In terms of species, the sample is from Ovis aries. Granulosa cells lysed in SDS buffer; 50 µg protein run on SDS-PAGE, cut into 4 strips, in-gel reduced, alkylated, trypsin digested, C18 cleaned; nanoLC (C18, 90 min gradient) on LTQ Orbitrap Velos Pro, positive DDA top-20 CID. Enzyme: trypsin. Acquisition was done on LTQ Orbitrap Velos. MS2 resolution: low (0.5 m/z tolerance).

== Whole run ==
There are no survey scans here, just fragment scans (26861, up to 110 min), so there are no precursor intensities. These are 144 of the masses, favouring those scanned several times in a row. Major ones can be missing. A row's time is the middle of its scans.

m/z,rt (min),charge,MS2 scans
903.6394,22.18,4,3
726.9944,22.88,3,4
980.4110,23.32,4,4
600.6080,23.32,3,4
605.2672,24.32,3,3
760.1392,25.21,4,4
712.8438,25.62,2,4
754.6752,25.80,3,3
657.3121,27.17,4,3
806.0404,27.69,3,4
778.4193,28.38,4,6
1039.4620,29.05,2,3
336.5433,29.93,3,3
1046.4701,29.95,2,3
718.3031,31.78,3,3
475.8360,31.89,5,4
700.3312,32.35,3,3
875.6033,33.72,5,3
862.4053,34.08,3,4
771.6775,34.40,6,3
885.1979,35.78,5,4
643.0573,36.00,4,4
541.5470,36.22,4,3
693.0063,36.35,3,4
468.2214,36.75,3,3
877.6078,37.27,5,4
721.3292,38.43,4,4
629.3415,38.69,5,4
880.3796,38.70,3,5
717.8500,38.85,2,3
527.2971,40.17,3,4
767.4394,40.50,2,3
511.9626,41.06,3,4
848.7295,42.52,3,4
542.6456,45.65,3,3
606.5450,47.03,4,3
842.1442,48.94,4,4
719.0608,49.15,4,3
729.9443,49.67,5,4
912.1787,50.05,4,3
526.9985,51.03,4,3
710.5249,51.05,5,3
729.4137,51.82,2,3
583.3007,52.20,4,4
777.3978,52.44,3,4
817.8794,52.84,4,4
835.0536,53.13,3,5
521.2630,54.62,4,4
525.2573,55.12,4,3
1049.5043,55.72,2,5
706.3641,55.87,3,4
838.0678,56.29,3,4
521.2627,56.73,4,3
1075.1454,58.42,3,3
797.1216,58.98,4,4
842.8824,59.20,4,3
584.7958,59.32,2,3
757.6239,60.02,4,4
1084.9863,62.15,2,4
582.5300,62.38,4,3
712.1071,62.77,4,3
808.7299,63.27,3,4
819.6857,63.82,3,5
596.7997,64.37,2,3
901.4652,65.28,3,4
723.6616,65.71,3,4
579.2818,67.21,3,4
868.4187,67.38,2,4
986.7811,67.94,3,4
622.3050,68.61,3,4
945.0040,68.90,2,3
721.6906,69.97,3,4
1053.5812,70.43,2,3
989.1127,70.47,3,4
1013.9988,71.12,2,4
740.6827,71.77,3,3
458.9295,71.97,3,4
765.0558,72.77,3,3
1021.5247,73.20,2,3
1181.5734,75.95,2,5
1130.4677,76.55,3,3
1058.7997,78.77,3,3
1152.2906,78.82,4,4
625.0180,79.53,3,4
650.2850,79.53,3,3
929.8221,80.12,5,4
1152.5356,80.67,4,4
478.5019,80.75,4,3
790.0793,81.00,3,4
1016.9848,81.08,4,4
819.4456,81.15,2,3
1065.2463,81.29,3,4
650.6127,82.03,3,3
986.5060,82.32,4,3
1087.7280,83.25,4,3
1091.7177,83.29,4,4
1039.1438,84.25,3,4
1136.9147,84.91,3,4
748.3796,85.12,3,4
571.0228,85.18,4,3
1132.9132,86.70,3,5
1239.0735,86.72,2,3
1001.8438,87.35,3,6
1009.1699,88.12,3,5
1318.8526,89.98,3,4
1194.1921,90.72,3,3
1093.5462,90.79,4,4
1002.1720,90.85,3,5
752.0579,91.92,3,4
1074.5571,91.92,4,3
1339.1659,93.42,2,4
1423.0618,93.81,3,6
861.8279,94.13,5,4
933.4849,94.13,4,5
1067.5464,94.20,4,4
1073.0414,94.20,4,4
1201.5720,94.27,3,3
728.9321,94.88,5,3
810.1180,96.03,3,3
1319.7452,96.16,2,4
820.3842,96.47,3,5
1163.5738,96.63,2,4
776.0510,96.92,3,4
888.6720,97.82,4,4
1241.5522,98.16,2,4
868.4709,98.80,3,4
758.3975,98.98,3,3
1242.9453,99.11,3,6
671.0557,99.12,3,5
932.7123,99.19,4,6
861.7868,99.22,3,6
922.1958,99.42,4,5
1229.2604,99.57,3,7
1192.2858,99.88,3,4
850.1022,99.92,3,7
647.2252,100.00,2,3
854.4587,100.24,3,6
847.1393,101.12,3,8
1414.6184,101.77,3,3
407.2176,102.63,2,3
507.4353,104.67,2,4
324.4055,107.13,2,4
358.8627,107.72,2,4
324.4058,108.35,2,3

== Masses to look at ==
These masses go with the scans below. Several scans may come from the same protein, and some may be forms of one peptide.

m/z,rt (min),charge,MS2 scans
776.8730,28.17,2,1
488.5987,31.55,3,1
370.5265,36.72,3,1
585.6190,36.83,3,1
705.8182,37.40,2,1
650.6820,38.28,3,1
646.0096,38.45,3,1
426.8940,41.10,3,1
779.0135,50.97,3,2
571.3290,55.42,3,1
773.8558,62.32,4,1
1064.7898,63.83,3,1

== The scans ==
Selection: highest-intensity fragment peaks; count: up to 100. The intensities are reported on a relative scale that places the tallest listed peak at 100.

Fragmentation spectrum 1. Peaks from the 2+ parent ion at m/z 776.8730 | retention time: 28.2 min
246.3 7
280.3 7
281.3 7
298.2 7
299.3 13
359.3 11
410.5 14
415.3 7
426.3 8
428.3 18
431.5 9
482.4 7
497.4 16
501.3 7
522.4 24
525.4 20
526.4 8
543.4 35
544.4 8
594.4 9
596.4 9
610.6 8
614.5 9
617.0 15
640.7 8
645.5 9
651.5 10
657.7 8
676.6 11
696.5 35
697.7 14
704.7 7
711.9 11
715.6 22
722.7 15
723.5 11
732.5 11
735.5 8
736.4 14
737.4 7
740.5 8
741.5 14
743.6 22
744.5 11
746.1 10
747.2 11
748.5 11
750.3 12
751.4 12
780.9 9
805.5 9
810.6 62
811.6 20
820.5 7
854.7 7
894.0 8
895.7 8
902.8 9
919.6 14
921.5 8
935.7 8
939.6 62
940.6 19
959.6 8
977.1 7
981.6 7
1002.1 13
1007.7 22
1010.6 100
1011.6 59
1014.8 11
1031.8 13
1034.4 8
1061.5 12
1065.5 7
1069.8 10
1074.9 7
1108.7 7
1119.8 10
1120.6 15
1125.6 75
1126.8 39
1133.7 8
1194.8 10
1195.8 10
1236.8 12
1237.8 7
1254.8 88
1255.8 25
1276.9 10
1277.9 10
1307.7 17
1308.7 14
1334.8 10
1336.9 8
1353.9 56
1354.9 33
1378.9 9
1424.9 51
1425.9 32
Fragment matches:
246.3	y2
299.3	b3
359.3	y3
410.5	b4-H2O
428.3	b4
522.4	y4
525.4	b5-H2O
543.4	b5
544.4	b5 13C
596.4	b6-H2O
614.5	b6
696.5	y5
697.7	y5 13C
743.6	b7
744.5	b7 13C
810.6	y6
811.6	y6 13C
921.5	y7-H2O
939.6	y7
940.6	y7 13C
1010.6	y8
1011.6	y8 13C
1031.8	b9
1108.7	y9-NH3
1125.6	y9
1126.8	y9 13C
1194.8	b10
1254.8	y10
1255.8	y10 13C
1307.7	b11
1308.7	b11 13C
1353.9	y11
1354.9	y11 13C
1378.9	b12
1424.9	y12
1425.9	y12 13C
Peptide: KAVEDAENC(+71.04)YLAR [fairly confident]
Source protein: Signal recognition particle receptor subunit beta (JEQ12_001804, A0A836AQP3)

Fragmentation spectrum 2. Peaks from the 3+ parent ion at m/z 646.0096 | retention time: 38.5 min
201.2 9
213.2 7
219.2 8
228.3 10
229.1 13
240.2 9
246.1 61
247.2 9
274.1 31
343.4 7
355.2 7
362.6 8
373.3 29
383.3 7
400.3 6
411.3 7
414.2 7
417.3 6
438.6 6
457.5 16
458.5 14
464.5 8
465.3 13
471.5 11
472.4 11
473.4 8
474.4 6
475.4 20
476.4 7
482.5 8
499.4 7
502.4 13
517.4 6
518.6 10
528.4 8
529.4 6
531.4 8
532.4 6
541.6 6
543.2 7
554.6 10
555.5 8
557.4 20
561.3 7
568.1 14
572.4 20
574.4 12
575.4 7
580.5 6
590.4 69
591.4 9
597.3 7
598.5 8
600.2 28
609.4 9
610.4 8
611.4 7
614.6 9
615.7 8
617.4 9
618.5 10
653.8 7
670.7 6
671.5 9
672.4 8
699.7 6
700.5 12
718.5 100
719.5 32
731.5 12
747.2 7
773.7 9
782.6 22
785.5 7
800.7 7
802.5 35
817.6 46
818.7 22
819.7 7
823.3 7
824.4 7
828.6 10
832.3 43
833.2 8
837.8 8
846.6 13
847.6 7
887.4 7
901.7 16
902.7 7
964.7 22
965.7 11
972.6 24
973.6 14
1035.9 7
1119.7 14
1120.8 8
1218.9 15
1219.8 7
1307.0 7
Fragment matches:
228.3	y2-H2O
246.1	y2 or a2
274.1	b2
373.3	b3
457.5	y4-H2O
475.4	y4
476.4	y4 13C
502.4	b4
518.6	y9++
568.1	y10++
572.4	y5-H2O
590.4	y5
591.4	y5 13C
700.5	y6-H2O
718.5	y6
719.5	y6 13C
731.5	b13++
773.7	y14-H2O++
782.6	y14++
785.5	b7-NH3
802.5	b7
817.6	y7
818.7	y7 13C
832.3	y15++
901.7	b8
902.7	b8 13C
964.7	y8
965.7	y8 13C
972.6	b9
973.6	b9 13C
1035.9	y9
1119.7	b10
1120.8	b10 13C
1218.9	b11
1219.8	b11 13C
1307.0	y12
Peptide: C(+57.02)LVEKGDVAFVKDQTVK [confident]
Source protein: Signal recognition particle receptor subunit beta (JEQ12_001804, A0A836AQP3)

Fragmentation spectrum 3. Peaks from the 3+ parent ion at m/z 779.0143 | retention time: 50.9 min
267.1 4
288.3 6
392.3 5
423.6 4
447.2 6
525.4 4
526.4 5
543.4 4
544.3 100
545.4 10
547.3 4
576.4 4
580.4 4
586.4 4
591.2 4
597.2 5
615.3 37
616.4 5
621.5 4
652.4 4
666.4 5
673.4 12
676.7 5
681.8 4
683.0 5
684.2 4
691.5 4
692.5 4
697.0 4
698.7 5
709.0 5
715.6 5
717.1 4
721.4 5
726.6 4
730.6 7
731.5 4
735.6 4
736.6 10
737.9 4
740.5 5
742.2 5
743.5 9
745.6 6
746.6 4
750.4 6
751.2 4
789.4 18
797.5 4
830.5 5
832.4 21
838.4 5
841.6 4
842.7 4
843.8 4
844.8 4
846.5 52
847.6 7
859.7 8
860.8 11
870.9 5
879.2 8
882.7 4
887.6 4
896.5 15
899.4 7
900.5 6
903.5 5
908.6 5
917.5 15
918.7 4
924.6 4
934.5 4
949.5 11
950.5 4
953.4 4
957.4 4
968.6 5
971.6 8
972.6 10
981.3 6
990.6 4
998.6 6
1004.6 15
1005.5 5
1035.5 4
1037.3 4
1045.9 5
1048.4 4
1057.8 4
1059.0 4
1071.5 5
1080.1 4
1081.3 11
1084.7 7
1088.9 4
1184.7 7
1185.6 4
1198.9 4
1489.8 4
Fragment matches:
447.2	y4
526.4	y5-H2O
544.3	y5
545.4	y5 13C
576.4	y11++
615.3	y6
616.4	y6 13C
666.4	b10++
736.6	b12-H2O++
789.4	y7
846.5	y8
847.6	y8 13C
860.8	b14++
896.5	b15++
917.5	y9
918.7	y9 13C
1004.6	y10
1005.5	y10 13C
1081.3	b19++
1184.7	b9
1185.6	b9 13C
1489.8	b12
Peptide: INNC(+57.02)KFDEYFSAGC(+71.04)APGSQR [tentative]
Source protein: Signal recognition particle receptor subunit beta (JEQ12_001804, A0A836AQP3), if the peptide is right

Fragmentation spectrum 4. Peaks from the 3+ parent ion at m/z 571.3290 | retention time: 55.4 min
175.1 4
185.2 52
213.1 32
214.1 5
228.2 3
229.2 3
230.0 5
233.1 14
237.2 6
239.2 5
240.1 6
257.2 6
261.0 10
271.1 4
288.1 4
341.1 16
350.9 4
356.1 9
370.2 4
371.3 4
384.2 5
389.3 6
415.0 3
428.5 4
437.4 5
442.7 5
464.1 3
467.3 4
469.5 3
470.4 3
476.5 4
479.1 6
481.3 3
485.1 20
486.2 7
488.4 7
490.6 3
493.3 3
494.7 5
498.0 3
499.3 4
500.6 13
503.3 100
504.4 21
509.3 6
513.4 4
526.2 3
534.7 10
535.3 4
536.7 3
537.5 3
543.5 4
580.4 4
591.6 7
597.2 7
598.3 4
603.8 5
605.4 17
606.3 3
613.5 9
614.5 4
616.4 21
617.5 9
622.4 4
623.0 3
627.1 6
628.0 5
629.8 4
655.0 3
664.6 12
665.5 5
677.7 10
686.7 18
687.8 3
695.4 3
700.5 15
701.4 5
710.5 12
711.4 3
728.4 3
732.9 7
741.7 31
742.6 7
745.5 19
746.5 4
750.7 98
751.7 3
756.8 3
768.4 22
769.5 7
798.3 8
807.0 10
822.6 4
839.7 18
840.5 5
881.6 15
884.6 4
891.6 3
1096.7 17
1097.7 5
Fragment matches:
175.1	y1
185.2	a2
213.1	b2
341.1	b3
389.3	y3
469.5	b4
503.3	y4
504.4	y4 13C
605.4	b10++
613.5	y10-H2O++
616.4	y5
617.5	y5 13C
677.7	y11-H2O++
686.7	y11++
710.5	b6
711.4	b6 13C
741.7	y12-H2O++
745.5	y6
746.5	y6 13C
750.7	y12++
807.0	y13++
839.7	b7
840.5	b7 13C
1096.7	b9
Peptide: VIQQQLEKEINTLR [confident]
Source protein: Signal recognition particle receptor subunit beta (JEQ12_001804, A0A836AQP3)

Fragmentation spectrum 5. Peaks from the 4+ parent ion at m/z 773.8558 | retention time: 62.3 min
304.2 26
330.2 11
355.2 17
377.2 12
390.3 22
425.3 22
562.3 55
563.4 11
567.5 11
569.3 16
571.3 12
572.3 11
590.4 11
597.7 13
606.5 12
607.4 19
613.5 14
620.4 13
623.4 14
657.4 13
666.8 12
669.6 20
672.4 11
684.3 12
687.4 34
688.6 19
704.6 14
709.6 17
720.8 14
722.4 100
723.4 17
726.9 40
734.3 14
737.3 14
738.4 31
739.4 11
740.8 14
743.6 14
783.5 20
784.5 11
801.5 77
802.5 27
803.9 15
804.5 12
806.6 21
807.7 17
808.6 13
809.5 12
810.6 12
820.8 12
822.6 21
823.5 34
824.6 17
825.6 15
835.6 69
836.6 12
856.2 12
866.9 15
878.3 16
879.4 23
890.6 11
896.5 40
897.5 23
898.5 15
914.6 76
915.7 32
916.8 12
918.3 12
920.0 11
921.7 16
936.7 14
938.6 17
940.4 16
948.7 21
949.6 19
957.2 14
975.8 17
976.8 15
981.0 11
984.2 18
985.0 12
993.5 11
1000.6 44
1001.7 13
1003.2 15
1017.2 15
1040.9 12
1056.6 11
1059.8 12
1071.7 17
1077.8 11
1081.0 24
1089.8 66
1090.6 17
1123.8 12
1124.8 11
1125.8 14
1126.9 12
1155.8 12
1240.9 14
Fragment matches:
390.3	y3
425.3	b4
562.3	y5
687.4	b6
722.4	y6
723.4	y6 13C
726.9	b13++
783.5	b7-H2O
784.5	b7-H2O 13C
801.5	b7
802.5	b7 13C
835.6	y7
836.6	y7 13C
878.3	y14++
896.5	b8-H2O
914.6	b8
915.7	b8 13C
948.7	y8
984.2	y16++
993.5	b9-H2O
1089.8	y18++
Peptide: HSTVFDNLPNPDDRKDYELLC(+57.02)GDNTR as its M+1 isotope [doubtful]; alternatively HSTVFDNLPN(+0.98)PDDRKDYELLC(+57.02)GDNTR [doubtful]; alternatively HSTVFDNLPNPDDR(+0.98)KDYELLC(+57.02)GDNTR [doubtful]; alternatively HSTVFDN(+0.98)LPNPDDRKDYELLC(+57.02)GDNTR [doubtful]
Source protein: Signal recognition particle receptor subunit beta (JEQ12_001804, A0A836AQP3), if the peptide is right

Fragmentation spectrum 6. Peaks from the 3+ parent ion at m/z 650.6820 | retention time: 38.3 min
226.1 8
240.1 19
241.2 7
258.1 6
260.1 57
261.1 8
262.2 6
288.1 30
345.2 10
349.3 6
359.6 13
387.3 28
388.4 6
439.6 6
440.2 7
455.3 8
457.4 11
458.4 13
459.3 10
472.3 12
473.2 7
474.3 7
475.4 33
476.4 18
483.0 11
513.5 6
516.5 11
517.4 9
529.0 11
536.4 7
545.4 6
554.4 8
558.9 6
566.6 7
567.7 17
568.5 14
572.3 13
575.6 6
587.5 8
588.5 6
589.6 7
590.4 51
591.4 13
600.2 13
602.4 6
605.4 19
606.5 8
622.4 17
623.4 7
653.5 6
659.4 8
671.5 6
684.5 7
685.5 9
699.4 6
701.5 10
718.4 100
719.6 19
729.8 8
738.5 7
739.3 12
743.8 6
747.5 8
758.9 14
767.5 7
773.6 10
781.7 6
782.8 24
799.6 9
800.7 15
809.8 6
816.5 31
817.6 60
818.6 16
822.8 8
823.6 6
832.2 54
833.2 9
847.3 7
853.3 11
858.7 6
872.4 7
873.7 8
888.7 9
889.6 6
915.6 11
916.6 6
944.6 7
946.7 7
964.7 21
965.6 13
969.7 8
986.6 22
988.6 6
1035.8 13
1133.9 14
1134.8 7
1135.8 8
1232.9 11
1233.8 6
Compared with scan 2, this peptide measures about 14.02 Da heavier. Shared peaks include that scan's y4, y5, y7, y8, y9, y14++ and y15++. Moved by the same mass: scan 2's b2 to 288.1, b3 to 387.3, b7 to 816.5, b8 to 915.6, b9 to 986.6.
Fragment matches:
260.1	a2
288.1	b2
387.3	b3
388.4	b3 13C
457.4	y4-H2O
458.4	b8++ or y4-NH3
475.4	y4
483.0	y8++
567.7	b10++ or y10++
590.4	y5
591.4	y5 13C
684.5	b6-NH3
701.5	b6 or y6-NH3
718.4	y13++ or y6
738.5	b13++
782.8	y14++
799.6	y7-H2O
816.5	b7
817.6	y7
818.6	y7 13C
832.2	y15++
853.3	b15++
888.7	y16++
915.6	b8
916.6	b8 13C
964.7	y8
965.6	y8 13C
986.6	b9
1035.8	y9
Peptide: C(+71.04)LVEKGDVAFVKDQTVK [fairly confident]
Source protein: Signal recognition particle receptor subunit beta (JEQ12_001804, A0A836AQP3)

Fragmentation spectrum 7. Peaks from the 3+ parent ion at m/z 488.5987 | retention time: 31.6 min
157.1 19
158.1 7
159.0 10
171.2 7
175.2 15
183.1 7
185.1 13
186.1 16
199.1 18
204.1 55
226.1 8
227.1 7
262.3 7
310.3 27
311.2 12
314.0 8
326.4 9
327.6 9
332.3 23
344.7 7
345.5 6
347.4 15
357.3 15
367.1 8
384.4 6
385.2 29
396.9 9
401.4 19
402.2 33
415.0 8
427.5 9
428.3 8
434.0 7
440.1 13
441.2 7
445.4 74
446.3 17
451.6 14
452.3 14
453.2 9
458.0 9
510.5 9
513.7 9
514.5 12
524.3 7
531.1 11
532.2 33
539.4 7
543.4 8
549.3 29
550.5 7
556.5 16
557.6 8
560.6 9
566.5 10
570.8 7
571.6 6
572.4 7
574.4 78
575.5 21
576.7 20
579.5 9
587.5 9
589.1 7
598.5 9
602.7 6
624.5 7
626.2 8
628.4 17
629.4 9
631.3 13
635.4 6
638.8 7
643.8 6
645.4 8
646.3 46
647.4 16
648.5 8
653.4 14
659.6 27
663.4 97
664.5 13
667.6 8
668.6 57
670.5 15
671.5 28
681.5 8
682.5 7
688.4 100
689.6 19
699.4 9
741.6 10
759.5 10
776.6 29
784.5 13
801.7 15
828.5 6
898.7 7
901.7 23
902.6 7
Fragment matches:
186.1	b2
204.1	y2
332.3	y3
344.7	y6++
385.2	b4-NH3
401.4	y7++
402.2	b4
445.4	y4
446.3	y4 13C
510.5	b9++
532.2	y9++
549.3	b5
574.4	y5
575.5	y5 13C
645.4	b6-H2O
659.6	b12++ or y12-H2O++
663.4	b6
664.5	b6 13C
668.6	y12++
688.4	y6
689.6	y6 13C
Peptide: KGTDFNLNELKGK [confident]
Source protein: Signal recognition particle receptor subunit beta (JEQ12_001804, A0A836AQP3)

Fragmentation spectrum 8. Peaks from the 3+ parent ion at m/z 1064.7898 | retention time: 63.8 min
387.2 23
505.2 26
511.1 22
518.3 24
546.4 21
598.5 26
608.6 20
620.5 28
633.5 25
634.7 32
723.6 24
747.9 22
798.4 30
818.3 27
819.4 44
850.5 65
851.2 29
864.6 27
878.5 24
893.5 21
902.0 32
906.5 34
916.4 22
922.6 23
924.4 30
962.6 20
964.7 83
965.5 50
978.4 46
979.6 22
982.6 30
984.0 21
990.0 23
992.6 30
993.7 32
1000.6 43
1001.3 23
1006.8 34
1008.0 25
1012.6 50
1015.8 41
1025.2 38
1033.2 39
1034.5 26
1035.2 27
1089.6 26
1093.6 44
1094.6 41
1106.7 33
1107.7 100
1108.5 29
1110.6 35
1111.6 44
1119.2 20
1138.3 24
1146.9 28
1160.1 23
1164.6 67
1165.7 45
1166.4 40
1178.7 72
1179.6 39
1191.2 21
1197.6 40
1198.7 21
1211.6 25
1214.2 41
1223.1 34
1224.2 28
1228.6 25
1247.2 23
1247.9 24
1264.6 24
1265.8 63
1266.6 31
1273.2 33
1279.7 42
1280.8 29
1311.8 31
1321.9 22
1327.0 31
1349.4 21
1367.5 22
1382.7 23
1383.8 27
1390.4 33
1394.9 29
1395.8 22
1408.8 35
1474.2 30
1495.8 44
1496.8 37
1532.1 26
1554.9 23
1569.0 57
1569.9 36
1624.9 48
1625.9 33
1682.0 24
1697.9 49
Fragment matches:
505.2	b4 or y4
633.5	b5
634.7	y5
819.4	b6
864.6	y7
878.5	a7
978.4	y8
1008.0	b18++
1089.6	y9-H2O
1107.7	y9
1110.6	b9
1178.7	y10
1179.6	y10 13C
1197.6	b10
1198.7	b10 13C
1279.7	y11
1311.8	b12
1382.7	b13
1408.8	y12
1495.8	b14
1496.8	b14 13C
1569.0	y13
1569.9	y13 13C
1624.9	b15
1625.9	b15 13C
1697.9	y14
Peptide: TKC(+57.02)DQWSGFSGGAIEC(+57.02)ETAENTEEC(+71.04)IAK [leaning]
Source protein: Signal recognition particle receptor subunit beta (JEQ12_001804, A0A836AQP3), if the peptide is right

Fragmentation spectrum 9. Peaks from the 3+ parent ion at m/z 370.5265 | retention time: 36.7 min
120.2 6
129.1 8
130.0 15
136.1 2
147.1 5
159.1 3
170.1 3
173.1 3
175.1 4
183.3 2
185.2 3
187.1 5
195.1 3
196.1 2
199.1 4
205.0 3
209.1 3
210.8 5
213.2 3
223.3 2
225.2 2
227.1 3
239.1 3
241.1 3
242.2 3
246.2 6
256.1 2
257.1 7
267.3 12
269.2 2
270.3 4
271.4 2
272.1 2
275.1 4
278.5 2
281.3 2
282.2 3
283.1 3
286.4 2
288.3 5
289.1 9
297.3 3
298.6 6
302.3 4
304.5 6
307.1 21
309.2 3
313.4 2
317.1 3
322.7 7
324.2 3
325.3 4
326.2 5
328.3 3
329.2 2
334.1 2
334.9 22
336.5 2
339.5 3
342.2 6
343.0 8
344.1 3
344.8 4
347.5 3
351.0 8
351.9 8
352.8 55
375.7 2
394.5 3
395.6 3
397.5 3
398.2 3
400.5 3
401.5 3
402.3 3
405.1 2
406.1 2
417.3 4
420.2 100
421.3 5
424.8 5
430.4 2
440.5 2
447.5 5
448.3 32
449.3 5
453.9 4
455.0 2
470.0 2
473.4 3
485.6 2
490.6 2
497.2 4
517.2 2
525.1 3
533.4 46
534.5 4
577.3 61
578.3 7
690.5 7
Fragment matches:
120.2	immonium F
130.0	y1-NH3
147.1	y1
267.3	y4++
289.1	b5++ or y2-H2O
307.1	y2
420.2	y3
421.3	y3 13C
448.3	b4
449.3	b4 13C
533.4	y4
534.5	y4 13C
577.3	b5
578.3	b5 13C
Peptide: KGDFELLC(+57.02)K [confident]
Source protein: Signal recognition particle receptor subunit beta (JEQ12_001804, A0A836AQP3)

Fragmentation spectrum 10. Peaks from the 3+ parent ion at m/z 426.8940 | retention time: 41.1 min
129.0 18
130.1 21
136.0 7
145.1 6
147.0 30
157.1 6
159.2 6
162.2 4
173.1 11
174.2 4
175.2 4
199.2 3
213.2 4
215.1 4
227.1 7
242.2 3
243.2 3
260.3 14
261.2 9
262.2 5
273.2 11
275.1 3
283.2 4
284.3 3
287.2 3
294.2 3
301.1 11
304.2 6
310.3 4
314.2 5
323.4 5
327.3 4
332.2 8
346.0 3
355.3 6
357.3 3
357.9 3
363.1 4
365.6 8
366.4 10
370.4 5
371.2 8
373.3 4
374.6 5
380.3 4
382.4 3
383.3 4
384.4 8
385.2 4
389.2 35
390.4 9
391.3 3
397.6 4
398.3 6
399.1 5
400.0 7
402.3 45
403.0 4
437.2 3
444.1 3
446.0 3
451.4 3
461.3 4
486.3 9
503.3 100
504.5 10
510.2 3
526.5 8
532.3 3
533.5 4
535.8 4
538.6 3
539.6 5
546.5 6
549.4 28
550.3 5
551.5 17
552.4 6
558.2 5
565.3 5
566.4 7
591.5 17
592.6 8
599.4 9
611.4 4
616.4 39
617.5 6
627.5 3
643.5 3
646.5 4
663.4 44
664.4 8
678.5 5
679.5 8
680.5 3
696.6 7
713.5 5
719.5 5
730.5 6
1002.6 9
Compared with scan 7, the neutral mass is about 185.11 Da lighter. Shared peaks include that scan's b4, b5 and b6. Moved by the same mass: scan 7's y3 to 147.0 (y1 here), y4 to 260.3 (y2 here), y5 to 389.2 (y3 here), y6 to 503.3 (y4 here).
Fragment matches:
130.1	y1-NH3
147.0	y1
260.3	y2
287.2	b3
332.2	b6++
389.2	y3
390.4	y3 13C
402.3	b4
486.3	y4-NH3
503.3	y4
549.4	b5
550.3	b5 13C
599.4	y5-NH3
616.4	y5
617.5	y5 13C
663.4	b6
664.4	b6 13C
730.5	y6
Peptide: KGTDFNLNELK [confident]
Source protein: Signal recognition particle receptor subunit beta (JEQ12_001804, A0A836AQP3)

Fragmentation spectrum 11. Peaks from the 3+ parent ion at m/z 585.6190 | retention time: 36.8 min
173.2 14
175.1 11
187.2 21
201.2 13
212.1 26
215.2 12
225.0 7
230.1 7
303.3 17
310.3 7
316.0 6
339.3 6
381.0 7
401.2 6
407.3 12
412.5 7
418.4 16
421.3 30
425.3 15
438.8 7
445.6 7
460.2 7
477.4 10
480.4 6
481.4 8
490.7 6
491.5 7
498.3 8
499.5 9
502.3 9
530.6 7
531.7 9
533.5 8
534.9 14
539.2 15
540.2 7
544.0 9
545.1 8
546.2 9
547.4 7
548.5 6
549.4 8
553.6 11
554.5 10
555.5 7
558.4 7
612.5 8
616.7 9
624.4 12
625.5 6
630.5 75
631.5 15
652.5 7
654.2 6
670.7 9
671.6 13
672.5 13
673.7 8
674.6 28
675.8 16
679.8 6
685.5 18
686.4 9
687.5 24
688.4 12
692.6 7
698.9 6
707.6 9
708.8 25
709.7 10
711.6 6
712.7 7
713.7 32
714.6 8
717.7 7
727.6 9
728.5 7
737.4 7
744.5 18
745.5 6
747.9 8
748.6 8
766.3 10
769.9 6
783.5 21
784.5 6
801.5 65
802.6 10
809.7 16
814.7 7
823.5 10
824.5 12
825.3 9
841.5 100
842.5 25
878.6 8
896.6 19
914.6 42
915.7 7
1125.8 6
Fragment matches:
303.3	y2
407.3	b4-H2O
418.4	y3
421.3	y7++
425.3	b4
533.5	y4
534.9	y9++
630.5	y5
631.5	y5 13C
687.5	b6
688.4	b6 13C
744.5	y6
745.5	y6 13C
766.3	y13++
783.5	b7-H2O
784.5	b7-H2O 13C
801.5	b7
802.6	b7 13C
809.7	y14++
823.5	y7-H2O
824.5	y7-NH3
841.5	y7
842.5	y7 13C
914.6	b8
915.7	b8 13C
1125.8	b10
Peptide: HSTVFDNLPNPDDRK [confident]
Source protein: Signal recognition particle receptor subunit beta (JEQ12_001804, A0A836AQP3)

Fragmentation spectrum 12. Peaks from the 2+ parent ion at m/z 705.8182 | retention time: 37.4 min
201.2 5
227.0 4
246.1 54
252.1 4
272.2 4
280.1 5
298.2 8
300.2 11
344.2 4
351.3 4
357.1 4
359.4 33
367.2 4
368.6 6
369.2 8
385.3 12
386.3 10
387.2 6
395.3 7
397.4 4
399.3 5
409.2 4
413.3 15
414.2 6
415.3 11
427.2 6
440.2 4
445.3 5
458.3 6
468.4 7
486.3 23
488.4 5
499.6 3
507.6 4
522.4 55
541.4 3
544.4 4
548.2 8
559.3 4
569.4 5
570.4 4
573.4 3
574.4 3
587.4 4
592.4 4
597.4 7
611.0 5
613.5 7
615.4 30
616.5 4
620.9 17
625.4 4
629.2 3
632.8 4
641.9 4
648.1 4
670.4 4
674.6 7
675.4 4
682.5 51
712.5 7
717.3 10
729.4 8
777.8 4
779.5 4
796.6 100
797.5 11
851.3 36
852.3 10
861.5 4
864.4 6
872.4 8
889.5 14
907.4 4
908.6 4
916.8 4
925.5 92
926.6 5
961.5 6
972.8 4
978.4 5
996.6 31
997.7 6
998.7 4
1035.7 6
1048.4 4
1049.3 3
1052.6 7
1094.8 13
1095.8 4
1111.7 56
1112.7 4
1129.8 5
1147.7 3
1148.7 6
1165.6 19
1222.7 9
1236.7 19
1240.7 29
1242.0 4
Relative to scan 1, the neutral mass is about 142.11 Da lighter. Recurring here: scan 1's y2, y3 and y4. Shifted by that mass: that scan's b9 to 889.5 (b8 here), b10 to 1052.6 (b9 here), b11 to 1165.6 (b10 here), b12 to 1236.7 (b11 here).
Fragment matches:
246.1	y2
272.2	a3
300.2	b3
359.4	y3
397.4	b4-H2O
415.3	b4
458.3	a5
468.4	b5-H2O
486.3	b5
522.4	y4
587.4	a6
597.4	b6-H2O
615.4	b6
616.5	b6 13C
620.9	y10++
682.5	y5
712.5	b7-NH3
729.4	b7
779.5	y6-NH3
796.6	y6
797.5	y6 13C
861.5	a8
872.4	b8-NH3
889.5	b8
925.5	y7
926.6	y7 13C
996.6	y8
997.7	y8 13C
1052.6	b9
1111.7	y9
1112.7	y9 13C
1148.7	b10-NH3
1165.6	b10
1222.7	y10-H2O
1236.7	b11
1240.7	y10
Peptide: AVEDAENC(+57.02)YLAR [confident]
Source protein: Signal recognition particle receptor subunit beta (JEQ12_001804, A0A836AQP3)

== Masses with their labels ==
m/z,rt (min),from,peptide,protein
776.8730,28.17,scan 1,KAVEDAENC(+71.04)YLAR,Signal recognition particle receptor subunit beta (A0A836AQP3)
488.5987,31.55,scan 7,KGTDFNLNELKGK,Signal recognition particle receptor subunit beta (A0A836AQP3)
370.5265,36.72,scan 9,KGDFELLC(+57.02)K,Signal recognition particle receptor subunit beta (A0A836AQP3)
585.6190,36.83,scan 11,HSTVFDNLPNPDDRK,Signal recognition particle receptor subunit beta (A0A836AQP3)
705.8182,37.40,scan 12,AVEDAENC(+57.02)YLAR,Signal recognition particle receptor subunit beta (A0A836AQP3)
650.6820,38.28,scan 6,C(+71.04)LVEKGDVAFVKDQTVK,Signal recognition particle receptor subunit beta (A0A836AQP3)
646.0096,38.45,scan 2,C(+57.02)LVEKGDVAFVKDQTVK,Signal recognition particle receptor subunit beta (A0A836AQP3)
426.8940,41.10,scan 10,KGTDFNLNELK,Signal recognition particle receptor subunit beta (A0A836AQP3)
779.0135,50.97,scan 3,INNC(+57.02)KFDEYFSAGC(+71.04)APGSQR (only a guess),"Signal recognition particle receptor subunit beta (A0A836AQP3), if the peptide is right"
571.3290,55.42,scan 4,VIQQQLEKEINTLR,Signal recognition particle receptor subunit beta (A0A836AQP3)
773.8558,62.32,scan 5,HSTVFDNLPNPDDRKDYELLC(+57.02)GDNTR as its M+1 isotope (only a guess),"Signal recognition particle receptor subunit beta (A0A836AQP3), if the peptide is right"
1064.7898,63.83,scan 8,TKC(+57.02)DQWSGFSGGAIEC(+57.02)ETAENTEEC(+71.04)IAK (uncertain),"Signal recognition particle receptor subunit beta (A0A836AQP3), if the peptide is right"

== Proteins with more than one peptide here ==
- Scans 1, 2, 4, 6, 7, 9, 10, 11 and 12: 8 peptides of Signal recognition particle receptor subunit beta (JEQ12_001804, A0A836AQP3). These scans cover residues 799-811, 908-922, 1227-1243, 1260-1268, 1273-1285 and 1583-1596 of its 1662 residues. Scans 3, 5 and 8 may belong here too.